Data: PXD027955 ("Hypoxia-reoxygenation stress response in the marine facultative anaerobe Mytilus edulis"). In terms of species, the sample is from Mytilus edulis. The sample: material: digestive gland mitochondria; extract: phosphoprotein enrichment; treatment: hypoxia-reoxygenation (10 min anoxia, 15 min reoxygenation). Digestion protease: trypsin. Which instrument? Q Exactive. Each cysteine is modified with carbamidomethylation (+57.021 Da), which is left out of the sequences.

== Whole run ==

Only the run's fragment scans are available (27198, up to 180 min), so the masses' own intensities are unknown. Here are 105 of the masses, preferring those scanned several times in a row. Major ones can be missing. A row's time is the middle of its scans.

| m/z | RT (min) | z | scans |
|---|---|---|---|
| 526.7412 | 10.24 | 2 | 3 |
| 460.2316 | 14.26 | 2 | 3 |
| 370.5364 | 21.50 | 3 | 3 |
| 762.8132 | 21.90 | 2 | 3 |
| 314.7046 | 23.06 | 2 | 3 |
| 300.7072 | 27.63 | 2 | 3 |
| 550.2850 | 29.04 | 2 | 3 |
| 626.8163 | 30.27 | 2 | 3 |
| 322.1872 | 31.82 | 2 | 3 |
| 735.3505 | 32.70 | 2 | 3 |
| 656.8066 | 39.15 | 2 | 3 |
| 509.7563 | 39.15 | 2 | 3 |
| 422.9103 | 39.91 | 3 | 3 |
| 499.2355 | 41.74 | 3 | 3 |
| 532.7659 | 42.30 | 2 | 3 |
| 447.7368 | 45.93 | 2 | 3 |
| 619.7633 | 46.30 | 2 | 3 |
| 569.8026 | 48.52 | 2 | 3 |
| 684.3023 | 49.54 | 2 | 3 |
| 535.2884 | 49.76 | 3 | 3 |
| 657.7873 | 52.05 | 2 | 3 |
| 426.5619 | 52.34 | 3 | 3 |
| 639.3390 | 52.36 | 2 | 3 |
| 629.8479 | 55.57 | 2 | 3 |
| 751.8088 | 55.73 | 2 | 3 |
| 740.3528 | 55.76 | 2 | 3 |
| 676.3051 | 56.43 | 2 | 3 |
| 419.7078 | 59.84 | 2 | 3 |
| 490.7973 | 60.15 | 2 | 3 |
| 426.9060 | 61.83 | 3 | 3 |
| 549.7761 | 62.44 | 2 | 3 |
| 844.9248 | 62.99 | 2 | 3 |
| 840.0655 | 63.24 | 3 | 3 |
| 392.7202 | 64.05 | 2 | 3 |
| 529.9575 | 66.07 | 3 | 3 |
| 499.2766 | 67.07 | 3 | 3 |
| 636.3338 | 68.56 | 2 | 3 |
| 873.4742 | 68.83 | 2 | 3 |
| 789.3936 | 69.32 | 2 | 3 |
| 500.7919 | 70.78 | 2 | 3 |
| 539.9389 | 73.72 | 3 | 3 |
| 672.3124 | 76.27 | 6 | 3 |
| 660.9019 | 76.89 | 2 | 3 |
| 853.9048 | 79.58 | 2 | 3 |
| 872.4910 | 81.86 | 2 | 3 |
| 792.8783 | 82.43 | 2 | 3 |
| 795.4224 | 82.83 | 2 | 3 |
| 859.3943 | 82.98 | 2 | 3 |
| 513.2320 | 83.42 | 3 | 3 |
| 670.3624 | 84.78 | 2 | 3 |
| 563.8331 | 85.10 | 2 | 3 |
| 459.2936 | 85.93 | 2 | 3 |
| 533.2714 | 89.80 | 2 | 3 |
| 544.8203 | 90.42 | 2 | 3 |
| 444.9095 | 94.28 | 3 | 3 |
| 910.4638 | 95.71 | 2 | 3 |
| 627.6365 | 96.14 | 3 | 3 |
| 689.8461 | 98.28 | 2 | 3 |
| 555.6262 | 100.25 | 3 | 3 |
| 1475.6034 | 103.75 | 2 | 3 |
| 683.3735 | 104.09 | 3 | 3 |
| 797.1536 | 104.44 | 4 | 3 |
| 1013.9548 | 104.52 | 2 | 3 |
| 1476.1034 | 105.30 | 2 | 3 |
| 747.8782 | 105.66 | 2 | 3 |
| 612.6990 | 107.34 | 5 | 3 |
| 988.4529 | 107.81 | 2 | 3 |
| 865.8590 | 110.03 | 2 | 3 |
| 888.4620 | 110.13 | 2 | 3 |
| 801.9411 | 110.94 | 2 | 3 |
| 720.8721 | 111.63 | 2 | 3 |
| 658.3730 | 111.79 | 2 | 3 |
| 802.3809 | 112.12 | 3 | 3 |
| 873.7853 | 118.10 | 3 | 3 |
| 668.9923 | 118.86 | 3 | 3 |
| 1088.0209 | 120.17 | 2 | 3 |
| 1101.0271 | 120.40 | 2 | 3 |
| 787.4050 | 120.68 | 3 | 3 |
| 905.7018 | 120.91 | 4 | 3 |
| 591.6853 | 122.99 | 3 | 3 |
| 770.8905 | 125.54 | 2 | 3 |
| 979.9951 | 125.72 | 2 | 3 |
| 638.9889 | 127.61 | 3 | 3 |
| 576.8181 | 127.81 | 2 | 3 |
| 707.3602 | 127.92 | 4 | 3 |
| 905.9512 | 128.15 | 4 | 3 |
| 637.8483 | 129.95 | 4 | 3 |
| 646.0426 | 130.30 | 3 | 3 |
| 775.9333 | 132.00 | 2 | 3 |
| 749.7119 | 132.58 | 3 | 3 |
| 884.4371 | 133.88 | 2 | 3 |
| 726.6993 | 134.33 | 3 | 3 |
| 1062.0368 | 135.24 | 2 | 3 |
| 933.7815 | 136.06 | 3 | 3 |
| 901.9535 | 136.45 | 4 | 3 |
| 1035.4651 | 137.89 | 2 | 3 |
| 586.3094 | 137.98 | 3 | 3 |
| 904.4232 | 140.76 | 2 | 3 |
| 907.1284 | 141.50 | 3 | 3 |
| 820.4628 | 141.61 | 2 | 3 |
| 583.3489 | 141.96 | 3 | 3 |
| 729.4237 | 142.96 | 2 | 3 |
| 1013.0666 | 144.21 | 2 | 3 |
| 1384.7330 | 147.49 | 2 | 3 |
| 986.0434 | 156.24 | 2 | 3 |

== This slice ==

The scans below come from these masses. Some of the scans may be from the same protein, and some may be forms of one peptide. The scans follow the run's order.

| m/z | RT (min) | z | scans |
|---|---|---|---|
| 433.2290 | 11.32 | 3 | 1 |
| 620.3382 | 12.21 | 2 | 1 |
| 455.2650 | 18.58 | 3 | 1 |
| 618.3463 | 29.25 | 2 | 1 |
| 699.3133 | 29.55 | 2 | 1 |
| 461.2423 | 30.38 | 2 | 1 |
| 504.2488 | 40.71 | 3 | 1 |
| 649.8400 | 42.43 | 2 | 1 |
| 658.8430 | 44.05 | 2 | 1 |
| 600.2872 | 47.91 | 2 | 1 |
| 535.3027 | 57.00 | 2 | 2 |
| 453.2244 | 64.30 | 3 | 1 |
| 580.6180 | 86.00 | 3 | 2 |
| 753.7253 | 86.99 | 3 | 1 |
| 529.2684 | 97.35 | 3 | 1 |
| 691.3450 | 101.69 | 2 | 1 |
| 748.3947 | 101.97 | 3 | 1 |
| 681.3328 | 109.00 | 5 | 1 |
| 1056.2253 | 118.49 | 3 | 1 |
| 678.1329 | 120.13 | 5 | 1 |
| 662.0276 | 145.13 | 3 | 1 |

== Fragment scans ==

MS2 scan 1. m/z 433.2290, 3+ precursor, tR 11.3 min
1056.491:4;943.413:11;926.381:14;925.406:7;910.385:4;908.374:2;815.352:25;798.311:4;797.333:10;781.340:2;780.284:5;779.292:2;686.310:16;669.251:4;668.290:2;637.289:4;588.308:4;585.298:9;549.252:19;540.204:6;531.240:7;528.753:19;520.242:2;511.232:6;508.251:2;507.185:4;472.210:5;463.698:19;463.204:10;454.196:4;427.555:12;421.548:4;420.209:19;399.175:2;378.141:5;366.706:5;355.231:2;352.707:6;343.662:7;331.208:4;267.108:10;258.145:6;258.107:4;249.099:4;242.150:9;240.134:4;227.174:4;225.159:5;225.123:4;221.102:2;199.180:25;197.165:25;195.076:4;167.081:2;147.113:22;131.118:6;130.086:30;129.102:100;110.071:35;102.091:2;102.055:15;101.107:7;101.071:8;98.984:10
Top candidate: KIIQEHESGEK (secure, 99%)
From: ERF3 (MEDL_60514, A0A8S3URJ0)
Fragment ions:
ion	m/z
y1	147.113
y4	420.209
y5	549.252
y6	686.310
y6++	343.662
y7	815.352
y8	943.413
y8++	472.210
y9	1056.491
y9++	528.753
y10++	585.298
y1-H2O	129.102
y1-NH3	130.086
y2-H2O	258.145
y5-H2O	531.240
y7-H2O++	399.175
y8-H2O	925.406
y8-NH3	926.381
y8-H2O++	463.204
y8-NH3++	463.698
y9-NH3++	520.242
b2-NH3	225.159
b6-NH3++	366.706
a1	101.107
prec-NH3+++	427.555
int II-CO	199.180
int II	227.174
int IQ	242.150
int EH-H2O	249.099
int QE	258.107
int EH	267.108
int IIQ	355.231
int IQEH	508.251
Imm-Q	101.071
Imm-E	102.055
Imm-H	110.071

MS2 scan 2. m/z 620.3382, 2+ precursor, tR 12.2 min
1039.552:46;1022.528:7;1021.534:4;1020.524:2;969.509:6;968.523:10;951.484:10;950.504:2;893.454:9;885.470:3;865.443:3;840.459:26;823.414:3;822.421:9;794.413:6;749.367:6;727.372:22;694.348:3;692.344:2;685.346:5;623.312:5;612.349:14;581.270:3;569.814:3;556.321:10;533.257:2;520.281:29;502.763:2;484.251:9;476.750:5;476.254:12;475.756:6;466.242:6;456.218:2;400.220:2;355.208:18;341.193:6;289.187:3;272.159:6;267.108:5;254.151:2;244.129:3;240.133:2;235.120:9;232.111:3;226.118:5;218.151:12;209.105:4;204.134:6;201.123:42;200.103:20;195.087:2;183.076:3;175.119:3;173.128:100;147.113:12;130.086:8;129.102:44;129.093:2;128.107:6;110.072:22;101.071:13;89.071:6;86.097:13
Top candidate: TVAQLDKEHAK (secure, 99%)
From: MTSS1 (MEDL_6656, A0A8S3Q9U2)
Fragment ions:
ion	m/z
y1	147.113
y2	218.151
y3	355.208
y4	484.251
y5	612.349
y6	727.372
y7	840.459
y8	968.523
y9	1039.552
y9++	520.281
y10++	569.814
b2	201.123
b3	272.159
b4	400.220
b8	885.470
b9	1022.528
y1-H2O	129.102
y1-NH3	130.086
y4-H2O	466.242
y8-H2O	950.504
y8-NH3	951.484
y8-H2O++	475.756
y8-NH3++	476.254
y9-H2O	1021.534
b3-H2O	254.151
b9-H2O++	502.763
a2	173.128
int AQ	200.103
int HA	209.105
int DK	244.129
int EH	267.108
Imm-L/I	86.097
Imm-Q	101.071
Imm-H	110.072

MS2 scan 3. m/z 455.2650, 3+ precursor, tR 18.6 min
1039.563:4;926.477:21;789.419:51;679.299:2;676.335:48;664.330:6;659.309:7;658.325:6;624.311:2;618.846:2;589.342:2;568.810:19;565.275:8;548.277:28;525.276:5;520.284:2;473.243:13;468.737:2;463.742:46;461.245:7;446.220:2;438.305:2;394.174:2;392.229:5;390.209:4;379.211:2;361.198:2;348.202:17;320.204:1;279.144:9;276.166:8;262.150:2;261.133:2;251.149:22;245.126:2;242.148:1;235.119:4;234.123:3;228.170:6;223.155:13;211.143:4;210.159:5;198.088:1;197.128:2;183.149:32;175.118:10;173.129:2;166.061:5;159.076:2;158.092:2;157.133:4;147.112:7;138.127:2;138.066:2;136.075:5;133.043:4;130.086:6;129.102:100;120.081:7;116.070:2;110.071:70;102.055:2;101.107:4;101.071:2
Top candidate: KVPIHLQSAQSR (secure, 99%)
From: dihydropyrimidinase (MEDL_51072, A0A8S3UCQ4)
Fragment ions:
ion	m/z
y1	175.118
y2	262.150
y3	390.209
y4	461.245
y5	548.277
y6	676.335
y7	789.419
y8	926.477
y8++	463.742
y9	1039.563
y9++	520.284
y10++	568.810
b2	228.170
b4	438.305
y1-NH3	158.092
y2-NH3	245.126
y6-H2O	658.325
y6-NH3	659.309
b2-H2O	210.159
b2-NH3	211.143
a1	101.107
int SA	159.076
int VP	197.128
int IH-CO	223.155
int LQ	242.148
int IH	251.149
int PIH	348.202
int HLQ	379.211
int PIHLQ	589.342
Imm-Q	101.071
Imm-H	110.071

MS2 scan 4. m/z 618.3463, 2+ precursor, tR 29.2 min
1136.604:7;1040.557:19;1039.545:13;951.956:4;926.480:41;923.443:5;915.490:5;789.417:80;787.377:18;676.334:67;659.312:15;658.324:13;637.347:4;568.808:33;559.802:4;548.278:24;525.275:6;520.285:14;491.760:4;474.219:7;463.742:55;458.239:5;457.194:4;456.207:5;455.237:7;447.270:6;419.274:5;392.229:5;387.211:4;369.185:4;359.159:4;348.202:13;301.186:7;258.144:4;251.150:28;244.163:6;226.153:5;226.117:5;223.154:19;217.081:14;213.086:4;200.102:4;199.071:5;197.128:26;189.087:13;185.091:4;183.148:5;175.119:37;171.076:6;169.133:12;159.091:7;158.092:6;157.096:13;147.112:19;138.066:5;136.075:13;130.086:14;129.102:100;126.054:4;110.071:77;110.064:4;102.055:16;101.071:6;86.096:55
Relative to scan 3, this peptide measures about 128.10 Da lighter. Recurring here: scan 3's y5, y6, y7, y8, y8++, y9, y9++ and y10++.
Top candidate: VPIHLQSAQSR (secure, 99%)
From: dihydropyrimidinase (MEDL_51072, A0A8S3UCQ4)
Fragment ions:
ion	m/z
y1	175.119
y5	548.278
y6	676.334
y7	789.417
y8	926.480
y8++	463.742
y9	1039.545
y9++	520.285
y10	1136.604
y10++	568.808
b2	197.128
b4	447.270
y1-NH3	158.092
y6-H2O	658.324
y6-NH3	659.312
y8-NH3++	455.237
y10-H2O++	559.802
a2	169.133
a4	419.274
int AQ	200.102
int IH-CO	223.154
int IH	251.150
int PIH	348.202
Imm-L/I	86.096
Imm-Q	101.071
Imm-H	110.071

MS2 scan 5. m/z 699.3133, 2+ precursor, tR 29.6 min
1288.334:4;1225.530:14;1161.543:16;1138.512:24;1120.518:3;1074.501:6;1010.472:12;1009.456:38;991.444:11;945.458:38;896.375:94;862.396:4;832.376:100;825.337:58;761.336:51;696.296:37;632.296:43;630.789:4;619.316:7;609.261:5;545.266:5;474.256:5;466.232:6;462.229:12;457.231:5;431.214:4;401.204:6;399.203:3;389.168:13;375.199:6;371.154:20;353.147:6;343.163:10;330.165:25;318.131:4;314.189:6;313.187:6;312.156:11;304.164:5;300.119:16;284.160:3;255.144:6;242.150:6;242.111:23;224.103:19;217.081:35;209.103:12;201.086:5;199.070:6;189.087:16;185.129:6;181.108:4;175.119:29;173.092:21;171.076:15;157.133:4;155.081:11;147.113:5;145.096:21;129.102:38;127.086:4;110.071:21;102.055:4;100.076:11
Top candidate: ATSELAESM(ox)SAER (secure, 99%)
From: UspA domain-containing protein (MEDL_14595, A0A8S3QZ01)
Fragment ions:
ion	m/z
y1	175.119
y2	304.164
y3	375.199
y4	462.229
y5	609.261
y6	696.296
y7	825.337
y8	896.375
y9	1009.456
y10	1138.512
y11	1225.530
b2	173.092
b4	389.168
y5-CH4SO	545.266
y6-CH4SO	632.296
y7-CH4SO	761.336
y8-CH4SO	832.376
y9-CH4SO	945.458
y9-H2O	991.444
y10-CH4SO	1074.501
b2-H2O	155.081
b3-H2O	242.111
b4-H2O	371.154
a2	145.096
int LA-CO	157.133
int TS-H2O	171.076
int LA	185.129
int TS	189.087
int SE-H2O	199.070
int AE	201.086
int SE	217.081
int TSE-H2O	300.119
int SEL-H2O	312.156
int TSE	318.131
int SEL	330.165
int SELA	401.204
int TSEL	431.214
Imm-E	102.055

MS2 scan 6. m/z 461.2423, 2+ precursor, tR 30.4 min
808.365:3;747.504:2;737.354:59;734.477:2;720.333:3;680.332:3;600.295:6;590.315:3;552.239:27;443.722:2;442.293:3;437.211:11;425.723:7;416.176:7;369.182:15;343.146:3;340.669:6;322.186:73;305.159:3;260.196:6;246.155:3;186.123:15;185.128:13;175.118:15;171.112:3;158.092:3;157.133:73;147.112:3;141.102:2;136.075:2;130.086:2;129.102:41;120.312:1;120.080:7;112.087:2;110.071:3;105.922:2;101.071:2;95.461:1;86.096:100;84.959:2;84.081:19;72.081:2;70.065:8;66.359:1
Top candidate: ALGKDDFR (secure, 99%)
From: dihydropyrimidinase (MEDL_51072, A0A8S3UCQ4)
Fragment ions:
ion	m/z
y1	175.118
y2	322.186
y3	437.211
y4	552.239
y5	680.332
y5++	340.669
y6	737.354
y6++	369.182
y7++	425.723
b2	185.128
b6	600.295
y1-NH3	158.092
y2-NH3	305.159
y6-NH3	720.333
a2	157.133
int LG	171.112
int GK	186.123
int GKDD	416.176
Imm-K-NH3	84.081
Imm-L/I	86.096
Imm-R-NH3	112.087
Imm-F	120.080

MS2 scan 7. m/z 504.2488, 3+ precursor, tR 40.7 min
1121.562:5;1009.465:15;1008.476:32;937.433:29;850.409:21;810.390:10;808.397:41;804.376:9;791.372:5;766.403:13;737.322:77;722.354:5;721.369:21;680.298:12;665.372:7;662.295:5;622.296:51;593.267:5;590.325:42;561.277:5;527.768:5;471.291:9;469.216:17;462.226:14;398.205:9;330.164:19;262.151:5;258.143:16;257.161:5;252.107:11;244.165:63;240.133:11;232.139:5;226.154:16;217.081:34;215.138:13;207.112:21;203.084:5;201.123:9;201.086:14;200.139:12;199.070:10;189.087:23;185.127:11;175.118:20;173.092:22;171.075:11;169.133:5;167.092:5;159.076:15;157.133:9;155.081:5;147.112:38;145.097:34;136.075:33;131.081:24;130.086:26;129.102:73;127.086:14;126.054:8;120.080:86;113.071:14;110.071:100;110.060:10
Top candidate: ATSELAESMSAERK isolated at M+1 (secure, 99%)
From: UspA domain-containing protein (MEDL_14595, A0A8S3QZ01)
Fragment ions:
ion	m/z
y1	147.112
y5	590.325
y6	721.369
y7	808.397
y8	937.433
y8++	469.216
y9	1008.476
y10	1121.562
y10++	561.277
b2	173.092
y1-H2O	129.102
y1-NH3	130.086
y7-NH3	791.372
b2-H2O	155.081
a2	145.097
int SEL	330.164

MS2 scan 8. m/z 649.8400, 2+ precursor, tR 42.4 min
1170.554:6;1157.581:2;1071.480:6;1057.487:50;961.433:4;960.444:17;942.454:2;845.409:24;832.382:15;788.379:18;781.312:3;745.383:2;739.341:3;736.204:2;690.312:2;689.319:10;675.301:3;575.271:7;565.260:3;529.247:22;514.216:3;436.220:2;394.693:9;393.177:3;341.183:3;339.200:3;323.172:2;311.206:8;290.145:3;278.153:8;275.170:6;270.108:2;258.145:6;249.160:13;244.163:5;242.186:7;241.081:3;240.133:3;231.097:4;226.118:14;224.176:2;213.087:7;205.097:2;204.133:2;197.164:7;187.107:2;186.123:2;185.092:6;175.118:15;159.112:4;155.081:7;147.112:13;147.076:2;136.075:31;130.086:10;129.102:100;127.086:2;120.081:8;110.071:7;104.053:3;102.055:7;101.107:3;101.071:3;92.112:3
Top candidate: KIPN(deam)GVNGVEDR (secure, 99%)
From: dihydropyrimidinase (MEDL_51072, A0A8S3UCQ4)
Fragment ions:
ion	m/z
y1	175.118
y2	290.145
y5	575.271
y6	689.319
y7	788.379
y7++	394.693
y8	845.409
y9	960.444
y10	1057.487
y10++	529.247
y11	1170.554
b2	242.186
b2-H2O	224.176
a1	101.107
int PN(deam)G	270.108
Imm-E	102.055

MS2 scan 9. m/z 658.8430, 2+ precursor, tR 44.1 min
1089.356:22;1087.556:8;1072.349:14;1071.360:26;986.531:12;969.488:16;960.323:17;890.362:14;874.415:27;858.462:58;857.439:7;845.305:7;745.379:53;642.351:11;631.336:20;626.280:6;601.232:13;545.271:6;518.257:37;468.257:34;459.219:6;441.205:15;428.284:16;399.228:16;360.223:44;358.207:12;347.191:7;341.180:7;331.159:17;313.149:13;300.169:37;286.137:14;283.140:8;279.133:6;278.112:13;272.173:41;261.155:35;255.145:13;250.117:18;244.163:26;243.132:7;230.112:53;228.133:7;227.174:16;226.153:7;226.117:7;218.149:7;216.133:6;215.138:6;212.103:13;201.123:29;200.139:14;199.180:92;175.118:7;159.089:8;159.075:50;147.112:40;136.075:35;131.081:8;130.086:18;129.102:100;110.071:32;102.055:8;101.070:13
Top candidate: TGATQINIGNAEK (secure, 98%)
From: SH3GLB1 (MEDL_7287, A0A8S3Q6M9)
Fragment ions:
ion	m/z
y1	147.112
y3	347.191
y5	518.257
y6	631.336
y7	745.379
y8	858.462
y9	986.531
y10	1087.556
b2	159.075
b3	230.112
b4	331.159
b5	459.219
y1-H2O	129.102
y1-NH3	130.086
y9-NH3	969.488
b3-H2O	212.103
b4-H2O	313.149
b5-H2O	441.205
a2	131.081
Imm-Q	101.070
Imm-E	102.055

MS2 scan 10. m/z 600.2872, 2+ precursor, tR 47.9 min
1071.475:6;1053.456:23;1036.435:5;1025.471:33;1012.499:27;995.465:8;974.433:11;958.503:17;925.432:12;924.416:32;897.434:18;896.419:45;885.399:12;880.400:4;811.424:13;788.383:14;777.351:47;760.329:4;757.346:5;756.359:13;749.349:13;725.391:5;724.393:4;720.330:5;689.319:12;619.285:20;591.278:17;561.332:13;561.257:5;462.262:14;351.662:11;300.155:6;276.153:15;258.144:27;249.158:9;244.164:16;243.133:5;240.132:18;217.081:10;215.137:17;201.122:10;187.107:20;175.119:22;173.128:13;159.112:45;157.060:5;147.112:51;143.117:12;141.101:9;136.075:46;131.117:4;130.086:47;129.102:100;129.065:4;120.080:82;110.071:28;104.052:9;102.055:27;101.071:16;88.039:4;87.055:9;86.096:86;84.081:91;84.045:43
Top candidate: RGEFETGFEK (secure, 99%)
From: ERF3 (MEDL_60514, A0A8S3URJ0)
Fragment ions:
ion	m/z
y1	147.112
y2	276.153
b5	619.285
b6	720.330
b7	777.351
b8	924.416
b9	1053.456
y1-H2O	129.102
y1-NH3	130.086
y2-H2O	258.144
y9-H2O	1025.471
b6-H2O++	351.662
b7-NH3	760.329
b9-NH3	1036.435
a8	896.419
prec-H2O++	591.278
Imm-E-H2O	84.045
Imm-K-NH3	84.081
Imm-E	102.055
Imm-F	120.080

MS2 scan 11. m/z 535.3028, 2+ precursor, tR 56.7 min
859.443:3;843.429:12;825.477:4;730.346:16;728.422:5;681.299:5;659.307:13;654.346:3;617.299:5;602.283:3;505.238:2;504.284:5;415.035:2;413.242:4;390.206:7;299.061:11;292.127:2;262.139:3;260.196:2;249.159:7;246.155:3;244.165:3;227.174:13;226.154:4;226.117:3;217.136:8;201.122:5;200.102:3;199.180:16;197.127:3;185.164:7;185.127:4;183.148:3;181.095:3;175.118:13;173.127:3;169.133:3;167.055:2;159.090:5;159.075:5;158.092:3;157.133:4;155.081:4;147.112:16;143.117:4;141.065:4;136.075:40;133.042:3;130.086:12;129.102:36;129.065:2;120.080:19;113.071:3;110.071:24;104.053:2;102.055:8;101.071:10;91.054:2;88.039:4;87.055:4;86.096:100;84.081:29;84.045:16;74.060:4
Top candidate: ILLAGPDSQR (secure, 99%)
From: C1QL (MEDL_433, A0A8S3PMK8)
Fragment ions:
ion	m/z
y1	175.118
y3	390.206
y4	505.238
y5	602.283
y6	659.307
y7	730.346
y8	843.429
b2	227.174
y1-NH3	158.092
a2	199.180
int AGP	226.117
Imm-Q-NH3	84.045
Imm-L/I	86.096
Imm-D	88.039
Imm-Q	101.071

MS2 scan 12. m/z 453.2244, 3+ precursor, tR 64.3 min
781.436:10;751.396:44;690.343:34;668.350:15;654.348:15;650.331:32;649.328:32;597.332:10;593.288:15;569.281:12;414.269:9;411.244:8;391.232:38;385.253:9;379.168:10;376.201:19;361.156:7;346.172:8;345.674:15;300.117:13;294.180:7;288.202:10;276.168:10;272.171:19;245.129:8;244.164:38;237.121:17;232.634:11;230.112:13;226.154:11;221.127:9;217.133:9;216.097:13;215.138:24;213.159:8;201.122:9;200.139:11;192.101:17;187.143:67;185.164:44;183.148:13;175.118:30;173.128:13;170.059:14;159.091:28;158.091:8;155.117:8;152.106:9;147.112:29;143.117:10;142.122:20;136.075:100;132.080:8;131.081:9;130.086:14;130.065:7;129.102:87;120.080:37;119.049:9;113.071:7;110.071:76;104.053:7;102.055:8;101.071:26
Top candidate: YTNIDPGWHVR (secure, 99%)
From: Glycosyltransferase 8 domain-containing protein 2,Glycosyltransferase 8 domain-containing protein 1 (MEDL_56391, A0A8S3UDD7)
Fragment ions:
ion	m/z
y1	175.118
y3	411.244
y5	654.348
y6	751.396
y6++	376.201
y1-NH3	158.091
a2	237.121
Imm-H	110.071
Imm-Y	136.075
Imm-W	159.091

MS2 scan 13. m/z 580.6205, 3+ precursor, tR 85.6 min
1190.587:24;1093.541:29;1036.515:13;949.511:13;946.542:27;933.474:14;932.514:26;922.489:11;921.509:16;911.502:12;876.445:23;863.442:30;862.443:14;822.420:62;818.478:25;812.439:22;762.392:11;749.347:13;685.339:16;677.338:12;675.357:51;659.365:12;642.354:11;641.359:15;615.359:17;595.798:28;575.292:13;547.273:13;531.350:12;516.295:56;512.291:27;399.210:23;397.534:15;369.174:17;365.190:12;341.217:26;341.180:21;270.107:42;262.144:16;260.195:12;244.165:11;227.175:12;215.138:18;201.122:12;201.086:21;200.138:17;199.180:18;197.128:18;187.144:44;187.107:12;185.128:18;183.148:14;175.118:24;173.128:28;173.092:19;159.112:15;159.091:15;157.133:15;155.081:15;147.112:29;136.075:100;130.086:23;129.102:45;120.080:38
Top candidate: no peptide assigned

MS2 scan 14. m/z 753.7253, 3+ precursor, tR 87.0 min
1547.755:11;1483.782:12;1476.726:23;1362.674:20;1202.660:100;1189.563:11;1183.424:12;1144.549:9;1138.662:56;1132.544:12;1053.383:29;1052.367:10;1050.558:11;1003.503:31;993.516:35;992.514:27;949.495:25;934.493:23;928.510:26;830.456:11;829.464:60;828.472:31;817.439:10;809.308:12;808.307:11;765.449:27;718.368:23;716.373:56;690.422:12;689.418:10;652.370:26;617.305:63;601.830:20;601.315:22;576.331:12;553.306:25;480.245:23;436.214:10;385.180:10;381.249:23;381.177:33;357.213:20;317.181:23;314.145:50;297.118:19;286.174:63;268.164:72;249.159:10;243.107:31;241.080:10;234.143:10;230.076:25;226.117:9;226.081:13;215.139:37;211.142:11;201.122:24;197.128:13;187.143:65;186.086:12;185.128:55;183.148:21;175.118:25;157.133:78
Top candidate: AITLANQANCPLYIVHVM(ox)SK (secure, 99%)
From: dihydropyrimidinase (MEDL_51072, A0A8S3UCQ4)
Fragment ions:
ion	m/z
y2	234.143
y3	381.177
y4	480.245
y5	617.305
y6	716.373
y7	829.464
y8	992.514
y9++	553.306
y10	1202.660
y10++	601.830
y11	1362.674
y12	1476.726
y13	1547.755
b2	185.128
b3	286.174
y3-CH4SO	317.181
y6-CH4SO	652.370
y10-CH4SO	1138.662
b3-H2O	268.164
b4-H2O	381.249
a2	157.133
int PL-CO	183.148
int AN	186.086
int IT-CO	187.143
int IT-H2O	197.128
int PL	211.142
int IT	215.139
int NQ	243.107
int ANQ	314.145
int ANQA	385.180

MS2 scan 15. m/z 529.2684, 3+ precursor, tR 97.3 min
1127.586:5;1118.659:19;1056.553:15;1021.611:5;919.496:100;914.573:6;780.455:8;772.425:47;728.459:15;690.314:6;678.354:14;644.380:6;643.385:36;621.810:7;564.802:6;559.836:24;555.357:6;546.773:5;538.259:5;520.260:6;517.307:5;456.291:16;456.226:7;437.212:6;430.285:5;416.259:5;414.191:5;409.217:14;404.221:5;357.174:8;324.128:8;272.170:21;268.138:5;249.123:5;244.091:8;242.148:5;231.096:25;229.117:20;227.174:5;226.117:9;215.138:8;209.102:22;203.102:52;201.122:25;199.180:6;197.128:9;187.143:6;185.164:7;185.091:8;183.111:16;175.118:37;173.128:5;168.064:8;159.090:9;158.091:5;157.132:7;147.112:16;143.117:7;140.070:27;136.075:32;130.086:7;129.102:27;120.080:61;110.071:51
Top candidate: TELDAHFENLLQR (secure, 99%)
From: SH3GLB1 (MEDL_7287, A0A8S3Q6M9)
Fragment ions:
ion	m/z
y1	175.118
y3	416.259
y5	643.385
y6	772.425
y7	919.496
y8	1056.553
y9	1127.586
y10++	621.810
y11++	678.354
b2	231.096
y1-NH3	158.091
y8-NH3++	520.260
a2	203.102
int LL-CO	199.180
int LD-CO	201.122
int AH	209.102
int LL	227.174
int LD	229.117
int LQ	242.148
int EN	244.091
int DAH	324.128
int ENL	357.174
int LDAH	437.212
Imm-H	110.071
Imm-F	120.080

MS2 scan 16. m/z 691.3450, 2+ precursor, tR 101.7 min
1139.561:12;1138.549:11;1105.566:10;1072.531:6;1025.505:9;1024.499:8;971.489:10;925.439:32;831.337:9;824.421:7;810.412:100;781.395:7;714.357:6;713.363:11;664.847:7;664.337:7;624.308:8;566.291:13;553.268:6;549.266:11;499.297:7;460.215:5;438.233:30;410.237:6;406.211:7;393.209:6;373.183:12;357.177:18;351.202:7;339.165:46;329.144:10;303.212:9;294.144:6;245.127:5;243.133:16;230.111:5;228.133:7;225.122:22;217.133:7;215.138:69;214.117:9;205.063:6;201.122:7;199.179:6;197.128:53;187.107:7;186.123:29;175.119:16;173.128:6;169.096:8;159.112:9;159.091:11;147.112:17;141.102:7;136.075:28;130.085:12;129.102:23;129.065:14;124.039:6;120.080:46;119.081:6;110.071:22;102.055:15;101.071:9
Top candidate: not identified

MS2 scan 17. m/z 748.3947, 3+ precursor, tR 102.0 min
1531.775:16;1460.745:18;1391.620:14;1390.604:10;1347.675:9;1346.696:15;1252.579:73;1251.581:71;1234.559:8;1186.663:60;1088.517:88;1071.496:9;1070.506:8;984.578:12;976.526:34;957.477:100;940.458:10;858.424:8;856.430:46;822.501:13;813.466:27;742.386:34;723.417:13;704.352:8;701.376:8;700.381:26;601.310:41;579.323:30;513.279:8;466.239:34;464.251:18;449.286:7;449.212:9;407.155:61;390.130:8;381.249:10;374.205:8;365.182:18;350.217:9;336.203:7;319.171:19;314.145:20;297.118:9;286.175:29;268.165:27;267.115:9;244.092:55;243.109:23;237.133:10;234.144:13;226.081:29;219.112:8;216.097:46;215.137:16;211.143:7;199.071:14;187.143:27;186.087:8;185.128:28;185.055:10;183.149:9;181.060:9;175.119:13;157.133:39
Against scan 14, the neutral mass is about 15.99 Da lighter. Recurring here: scan 14's b2, b3 and y2. Moved by the same mass: that scan's y3 to 365.182, y4 to 464.251, y5 to 601.310, y6 to 700.381, y7 to 813.466.
Top candidate: AITLANQANCPLYIVHVMSK (secure, 99%)
From: dihydropyrimidinase (MEDL_51072, A0A8S3UCQ4)
Fragment ions:
ion	m/z
y2	234.144
y3	365.182
y4	464.251
y5	601.310
y6	700.381
y7	813.466
y8	976.526
y10	1186.663
y11	1346.696
y12	1460.745
y13	1531.775
b2	185.128
b3	286.175
b3-H2O	268.165
b4-H2O	381.249
a2	157.133
prec-H2O+++	742.386
int ANQ	314.145
int VHV	336.203
int IVH	350.217
int PLY	374.205
int IVHV	449.286
int YIVH	513.279
int PLYIVH	723.417

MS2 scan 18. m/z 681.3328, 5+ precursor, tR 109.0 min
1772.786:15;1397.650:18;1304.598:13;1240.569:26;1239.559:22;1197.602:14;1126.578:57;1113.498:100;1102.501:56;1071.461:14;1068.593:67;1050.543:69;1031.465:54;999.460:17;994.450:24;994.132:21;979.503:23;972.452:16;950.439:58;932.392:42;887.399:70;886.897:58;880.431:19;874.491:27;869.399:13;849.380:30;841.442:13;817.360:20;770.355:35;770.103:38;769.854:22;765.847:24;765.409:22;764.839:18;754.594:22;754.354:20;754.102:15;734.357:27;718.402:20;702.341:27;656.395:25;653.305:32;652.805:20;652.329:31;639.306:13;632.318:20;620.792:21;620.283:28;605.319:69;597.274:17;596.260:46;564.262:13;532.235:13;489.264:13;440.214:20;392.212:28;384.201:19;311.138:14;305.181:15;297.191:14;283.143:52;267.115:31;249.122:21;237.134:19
Top candidate: LVIPGGIDTHTHM(ox)QLPFMGTHAVDDFYSGTK isolated at M+1 (favoured, 80%); LVIP(ox)GGIDTHTHMQLPFMGTHAVDDFYSGTK isolated at M+1 (outside chance, 5%); something unlisted (outside chance, 15%)
Too few site-determining ions to place the modification firmly.
From: dihydropyrimidinase (MEDL_51072, A0A8S3UCQ4)
Fragment ions under the best match:
ion	m/z
y3	305.181
y4	392.212
y6	702.341
y8	932.392
y9	1031.465
y10	1102.501
y11	1239.559
y11++	620.283
y14++	764.839
y16	1772.786
y16++	886.897
int PGGID	440.214
y16++ iso1	887.399
y11 iso1	1240.569

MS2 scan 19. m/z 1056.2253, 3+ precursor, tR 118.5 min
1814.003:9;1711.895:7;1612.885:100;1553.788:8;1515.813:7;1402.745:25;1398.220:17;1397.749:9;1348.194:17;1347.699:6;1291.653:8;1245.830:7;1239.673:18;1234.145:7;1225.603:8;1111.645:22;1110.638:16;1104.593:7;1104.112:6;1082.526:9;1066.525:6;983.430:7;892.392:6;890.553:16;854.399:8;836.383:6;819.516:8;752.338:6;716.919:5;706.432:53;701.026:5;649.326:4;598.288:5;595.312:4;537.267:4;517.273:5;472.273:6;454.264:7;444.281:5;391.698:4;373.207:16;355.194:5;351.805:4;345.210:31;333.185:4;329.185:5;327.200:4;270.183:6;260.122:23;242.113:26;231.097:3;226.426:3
Top candidate: TTGIVLDSGDGVTHTVPIYEGYALPHAILR isolated at M+1 (probable, 90%)
From: a variant or close relative of ACTB_G1 (MEDL_9034, A0A8S3QAG3)
Fragment ions:
ion	m/z
y6	706.432
y7	819.516
y8	890.553
y10	1110.638
y11	1239.673
y12	1402.745
y13	1515.813
y14	1612.885
y20++	1104.112
b3	260.122
b4	373.207
b5	472.273
b16	1553.788
y6-NH3++	345.210
b3-H2O	242.113
b4-H2O	355.194
b5-H2O	454.264
a5	444.281
y10 iso1	1111.645

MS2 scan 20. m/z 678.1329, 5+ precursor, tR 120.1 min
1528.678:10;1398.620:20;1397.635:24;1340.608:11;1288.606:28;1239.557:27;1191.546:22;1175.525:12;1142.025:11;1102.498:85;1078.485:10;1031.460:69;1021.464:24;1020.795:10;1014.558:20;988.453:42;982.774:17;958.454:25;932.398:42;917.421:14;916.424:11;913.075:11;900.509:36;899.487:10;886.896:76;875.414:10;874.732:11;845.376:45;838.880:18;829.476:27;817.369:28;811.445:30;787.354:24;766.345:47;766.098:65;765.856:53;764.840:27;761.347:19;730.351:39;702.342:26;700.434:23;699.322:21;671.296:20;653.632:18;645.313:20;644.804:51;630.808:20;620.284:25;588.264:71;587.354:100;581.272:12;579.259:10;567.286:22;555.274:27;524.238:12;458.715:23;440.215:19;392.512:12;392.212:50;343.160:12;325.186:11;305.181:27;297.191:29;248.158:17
Top candidate: LVIPGGIDTHTHMQLPFMGTHAVDDFYSGTK isolated at M+1 (probable, 95%)
From: dihydropyrimidinase (MEDL_51072, A0A8S3UCQ4)
Fragment ions:
ion	m/z
y2	248.158
y3	305.181
y4	392.212
y5	555.274
y6	702.342
y7	817.369
y8	932.398
y9	1031.460
y10	1102.498
y11	1239.557
y11++	620.284
y12	1340.608
y13	1397.635
y13++	699.322
y14	1528.678
y14++	764.840
y16++	886.896
y20+++	761.347
y27+++	988.453
y28+++	1020.795
y6-NH3++	343.160
int IPGG	325.186
int PGGID	440.215
int PFMGTH	671.296

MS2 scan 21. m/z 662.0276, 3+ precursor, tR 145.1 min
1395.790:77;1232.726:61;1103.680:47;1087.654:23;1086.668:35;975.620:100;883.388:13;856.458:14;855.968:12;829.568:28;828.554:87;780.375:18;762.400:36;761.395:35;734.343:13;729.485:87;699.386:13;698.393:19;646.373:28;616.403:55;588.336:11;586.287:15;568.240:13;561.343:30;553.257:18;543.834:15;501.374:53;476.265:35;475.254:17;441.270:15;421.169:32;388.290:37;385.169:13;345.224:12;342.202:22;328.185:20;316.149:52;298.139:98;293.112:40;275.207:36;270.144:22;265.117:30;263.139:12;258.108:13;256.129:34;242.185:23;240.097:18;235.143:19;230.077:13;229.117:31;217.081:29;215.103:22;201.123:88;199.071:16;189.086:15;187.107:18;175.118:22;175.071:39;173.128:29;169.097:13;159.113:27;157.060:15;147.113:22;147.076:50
Top candidate: SSVDTVYEQFVIDILKK (secure, 99%)
From: Uncharacterized protein (MEDL_56642, A0A8S3UQF4)
Fragment ions:
ion	m/z
y1	147.113
y2	275.207
y3	388.290
y4	501.374
y5	616.403
y6	729.485
y7	828.554
y8	975.620
y9	1103.680
y10	1232.726
y11	1395.790
y11++	698.393
y14++	855.968
b2	175.071
y9-NH3++	543.834
b2-H2O	157.060
b3-H2O	256.129
a2	147.076
int SV-CO	159.113
int SV-H2O	169.097
int TV-CO	173.128
int SV	187.107
int DT-CO	189.086
int DT-H2O	199.071
int TV	201.123
int VD	215.103
int DT	217.081
int ID	229.117
int VY-CO	235.143
int EQ-H2O	240.097
int LK	242.185
int EQ	258.108
int VY	263.139
int YE-CO	265.117
int YE	293.112
int VDT-H2O	298.139
int VDT	316.149
int VID	328.185
int IDI	342.202
int YEQ	421.169
int VIDI	441.270
int FVID	475.254
int YEQF	568.240

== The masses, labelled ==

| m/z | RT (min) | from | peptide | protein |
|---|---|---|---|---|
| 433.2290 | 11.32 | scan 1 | KIIQEHESGEK | ERF3 (A0A8S3URJ0) |
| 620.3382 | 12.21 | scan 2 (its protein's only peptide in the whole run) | TVAQLDKEHAK | MTSS1 (A0A8S3Q9U2) (rests on one peptide) |
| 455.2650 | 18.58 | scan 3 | KVPIHLQSAQSR | dihydropyrimidinase (A0A8S3UCQ4) |
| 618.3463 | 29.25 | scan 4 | VPIHLQSAQSR | dihydropyrimidinase (A0A8S3UCQ4) |
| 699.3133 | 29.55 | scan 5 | ATSELAESM(ox)SAER | UspA domain-containing protein (A0A8S3QZ01) |
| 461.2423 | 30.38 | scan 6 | ALGKDDFR | dihydropyrimidinase (A0A8S3UCQ4) |
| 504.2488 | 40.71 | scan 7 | ATSELAESMSAERK isolated at M+1 | UspA domain-containing protein (A0A8S3QZ01) |
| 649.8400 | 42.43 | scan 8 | KIPN(deam)GVNGVEDR | dihydropyrimidinase (A0A8S3UCQ4) |
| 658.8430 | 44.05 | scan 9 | TGATQINIGNAEK | SH3GLB1 (A0A8S3Q6M9) |
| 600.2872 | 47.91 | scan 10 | RGEFETGFEK | ERF3 (A0A8S3URJ0) |
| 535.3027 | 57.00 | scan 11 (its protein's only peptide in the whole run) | ILLAGPDSQR | C1QL (A0A8S3PMK8) (rests on one peptide) |
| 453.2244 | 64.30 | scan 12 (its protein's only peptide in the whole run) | YTNIDPGWHVR | Glycosyltransferase 8 domain-containing protein 2,Glycosyltransferase 8 domain-containing protein 1 (A0A8S3UDD7) (rests on one peptide) |
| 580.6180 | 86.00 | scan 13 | not assigned | - |
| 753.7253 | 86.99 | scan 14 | AITLANQANCPLYIVHVM(ox)SK | dihydropyrimidinase (A0A8S3UCQ4) |
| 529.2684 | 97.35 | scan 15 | TELDAHFENLLQR | SH3GLB1 (A0A8S3Q6M9) |
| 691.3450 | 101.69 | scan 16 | not assigned | - |
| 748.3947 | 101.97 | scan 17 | AITLANQANCPLYIVHVMSK | dihydropyrimidinase (A0A8S3UCQ4) |
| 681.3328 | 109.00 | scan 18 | LVIPGGIDTHTHM(ox)QLPFMGTHAVDDFYSGTK isolated at M+1 (site uncertain) | dihydropyrimidinase (A0A8S3UCQ4) |
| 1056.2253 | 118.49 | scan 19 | TTGIVLDSGDGVTHTVPIYEGYALPHAILR isolated at M+1 | a variant or close relative of ACTB_G1 (A0A8S3QAG3) |
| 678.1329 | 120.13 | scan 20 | LVIPGGIDTHTHMQLPFMGTHAVDDFYSGTK isolated at M+1 | dihydropyrimidinase (A0A8S3UCQ4) |
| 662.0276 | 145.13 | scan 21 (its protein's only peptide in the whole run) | SSVDTVYEQFVIDILKK | Uncharacterized protein (A0A8S3UQF4) (rests on one peptide) |

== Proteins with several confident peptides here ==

- Scans 1 and 10: 2 peptides of ERF3 (MEDL_60514, A0A8S3URJ0). These scans cover residues 146-156 and 272-281 of its 586 residues.
- Scans 3, 4, 6, 8, 14, 17, 18 and 20: 6 peptides of dihydropyrimidinase (MEDL_51072, A0A8S3UCQ4). These scans cover residues 8-19, 67-97, 242-261 and 332-351 of its 587 residues.
- Scans 5 and 7: 2 peptides of UspA domain-containing protein (MEDL_14595, A0A8S3QZ01). These scans cover residues 70-83 of its 166 residues.
- Scans 9 and 15: 2 peptides of SH3GLB1 (MEDL_7287, A0A8S3Q6M9). These scans cover residues 29-41 and 114-126 of its 352 residues.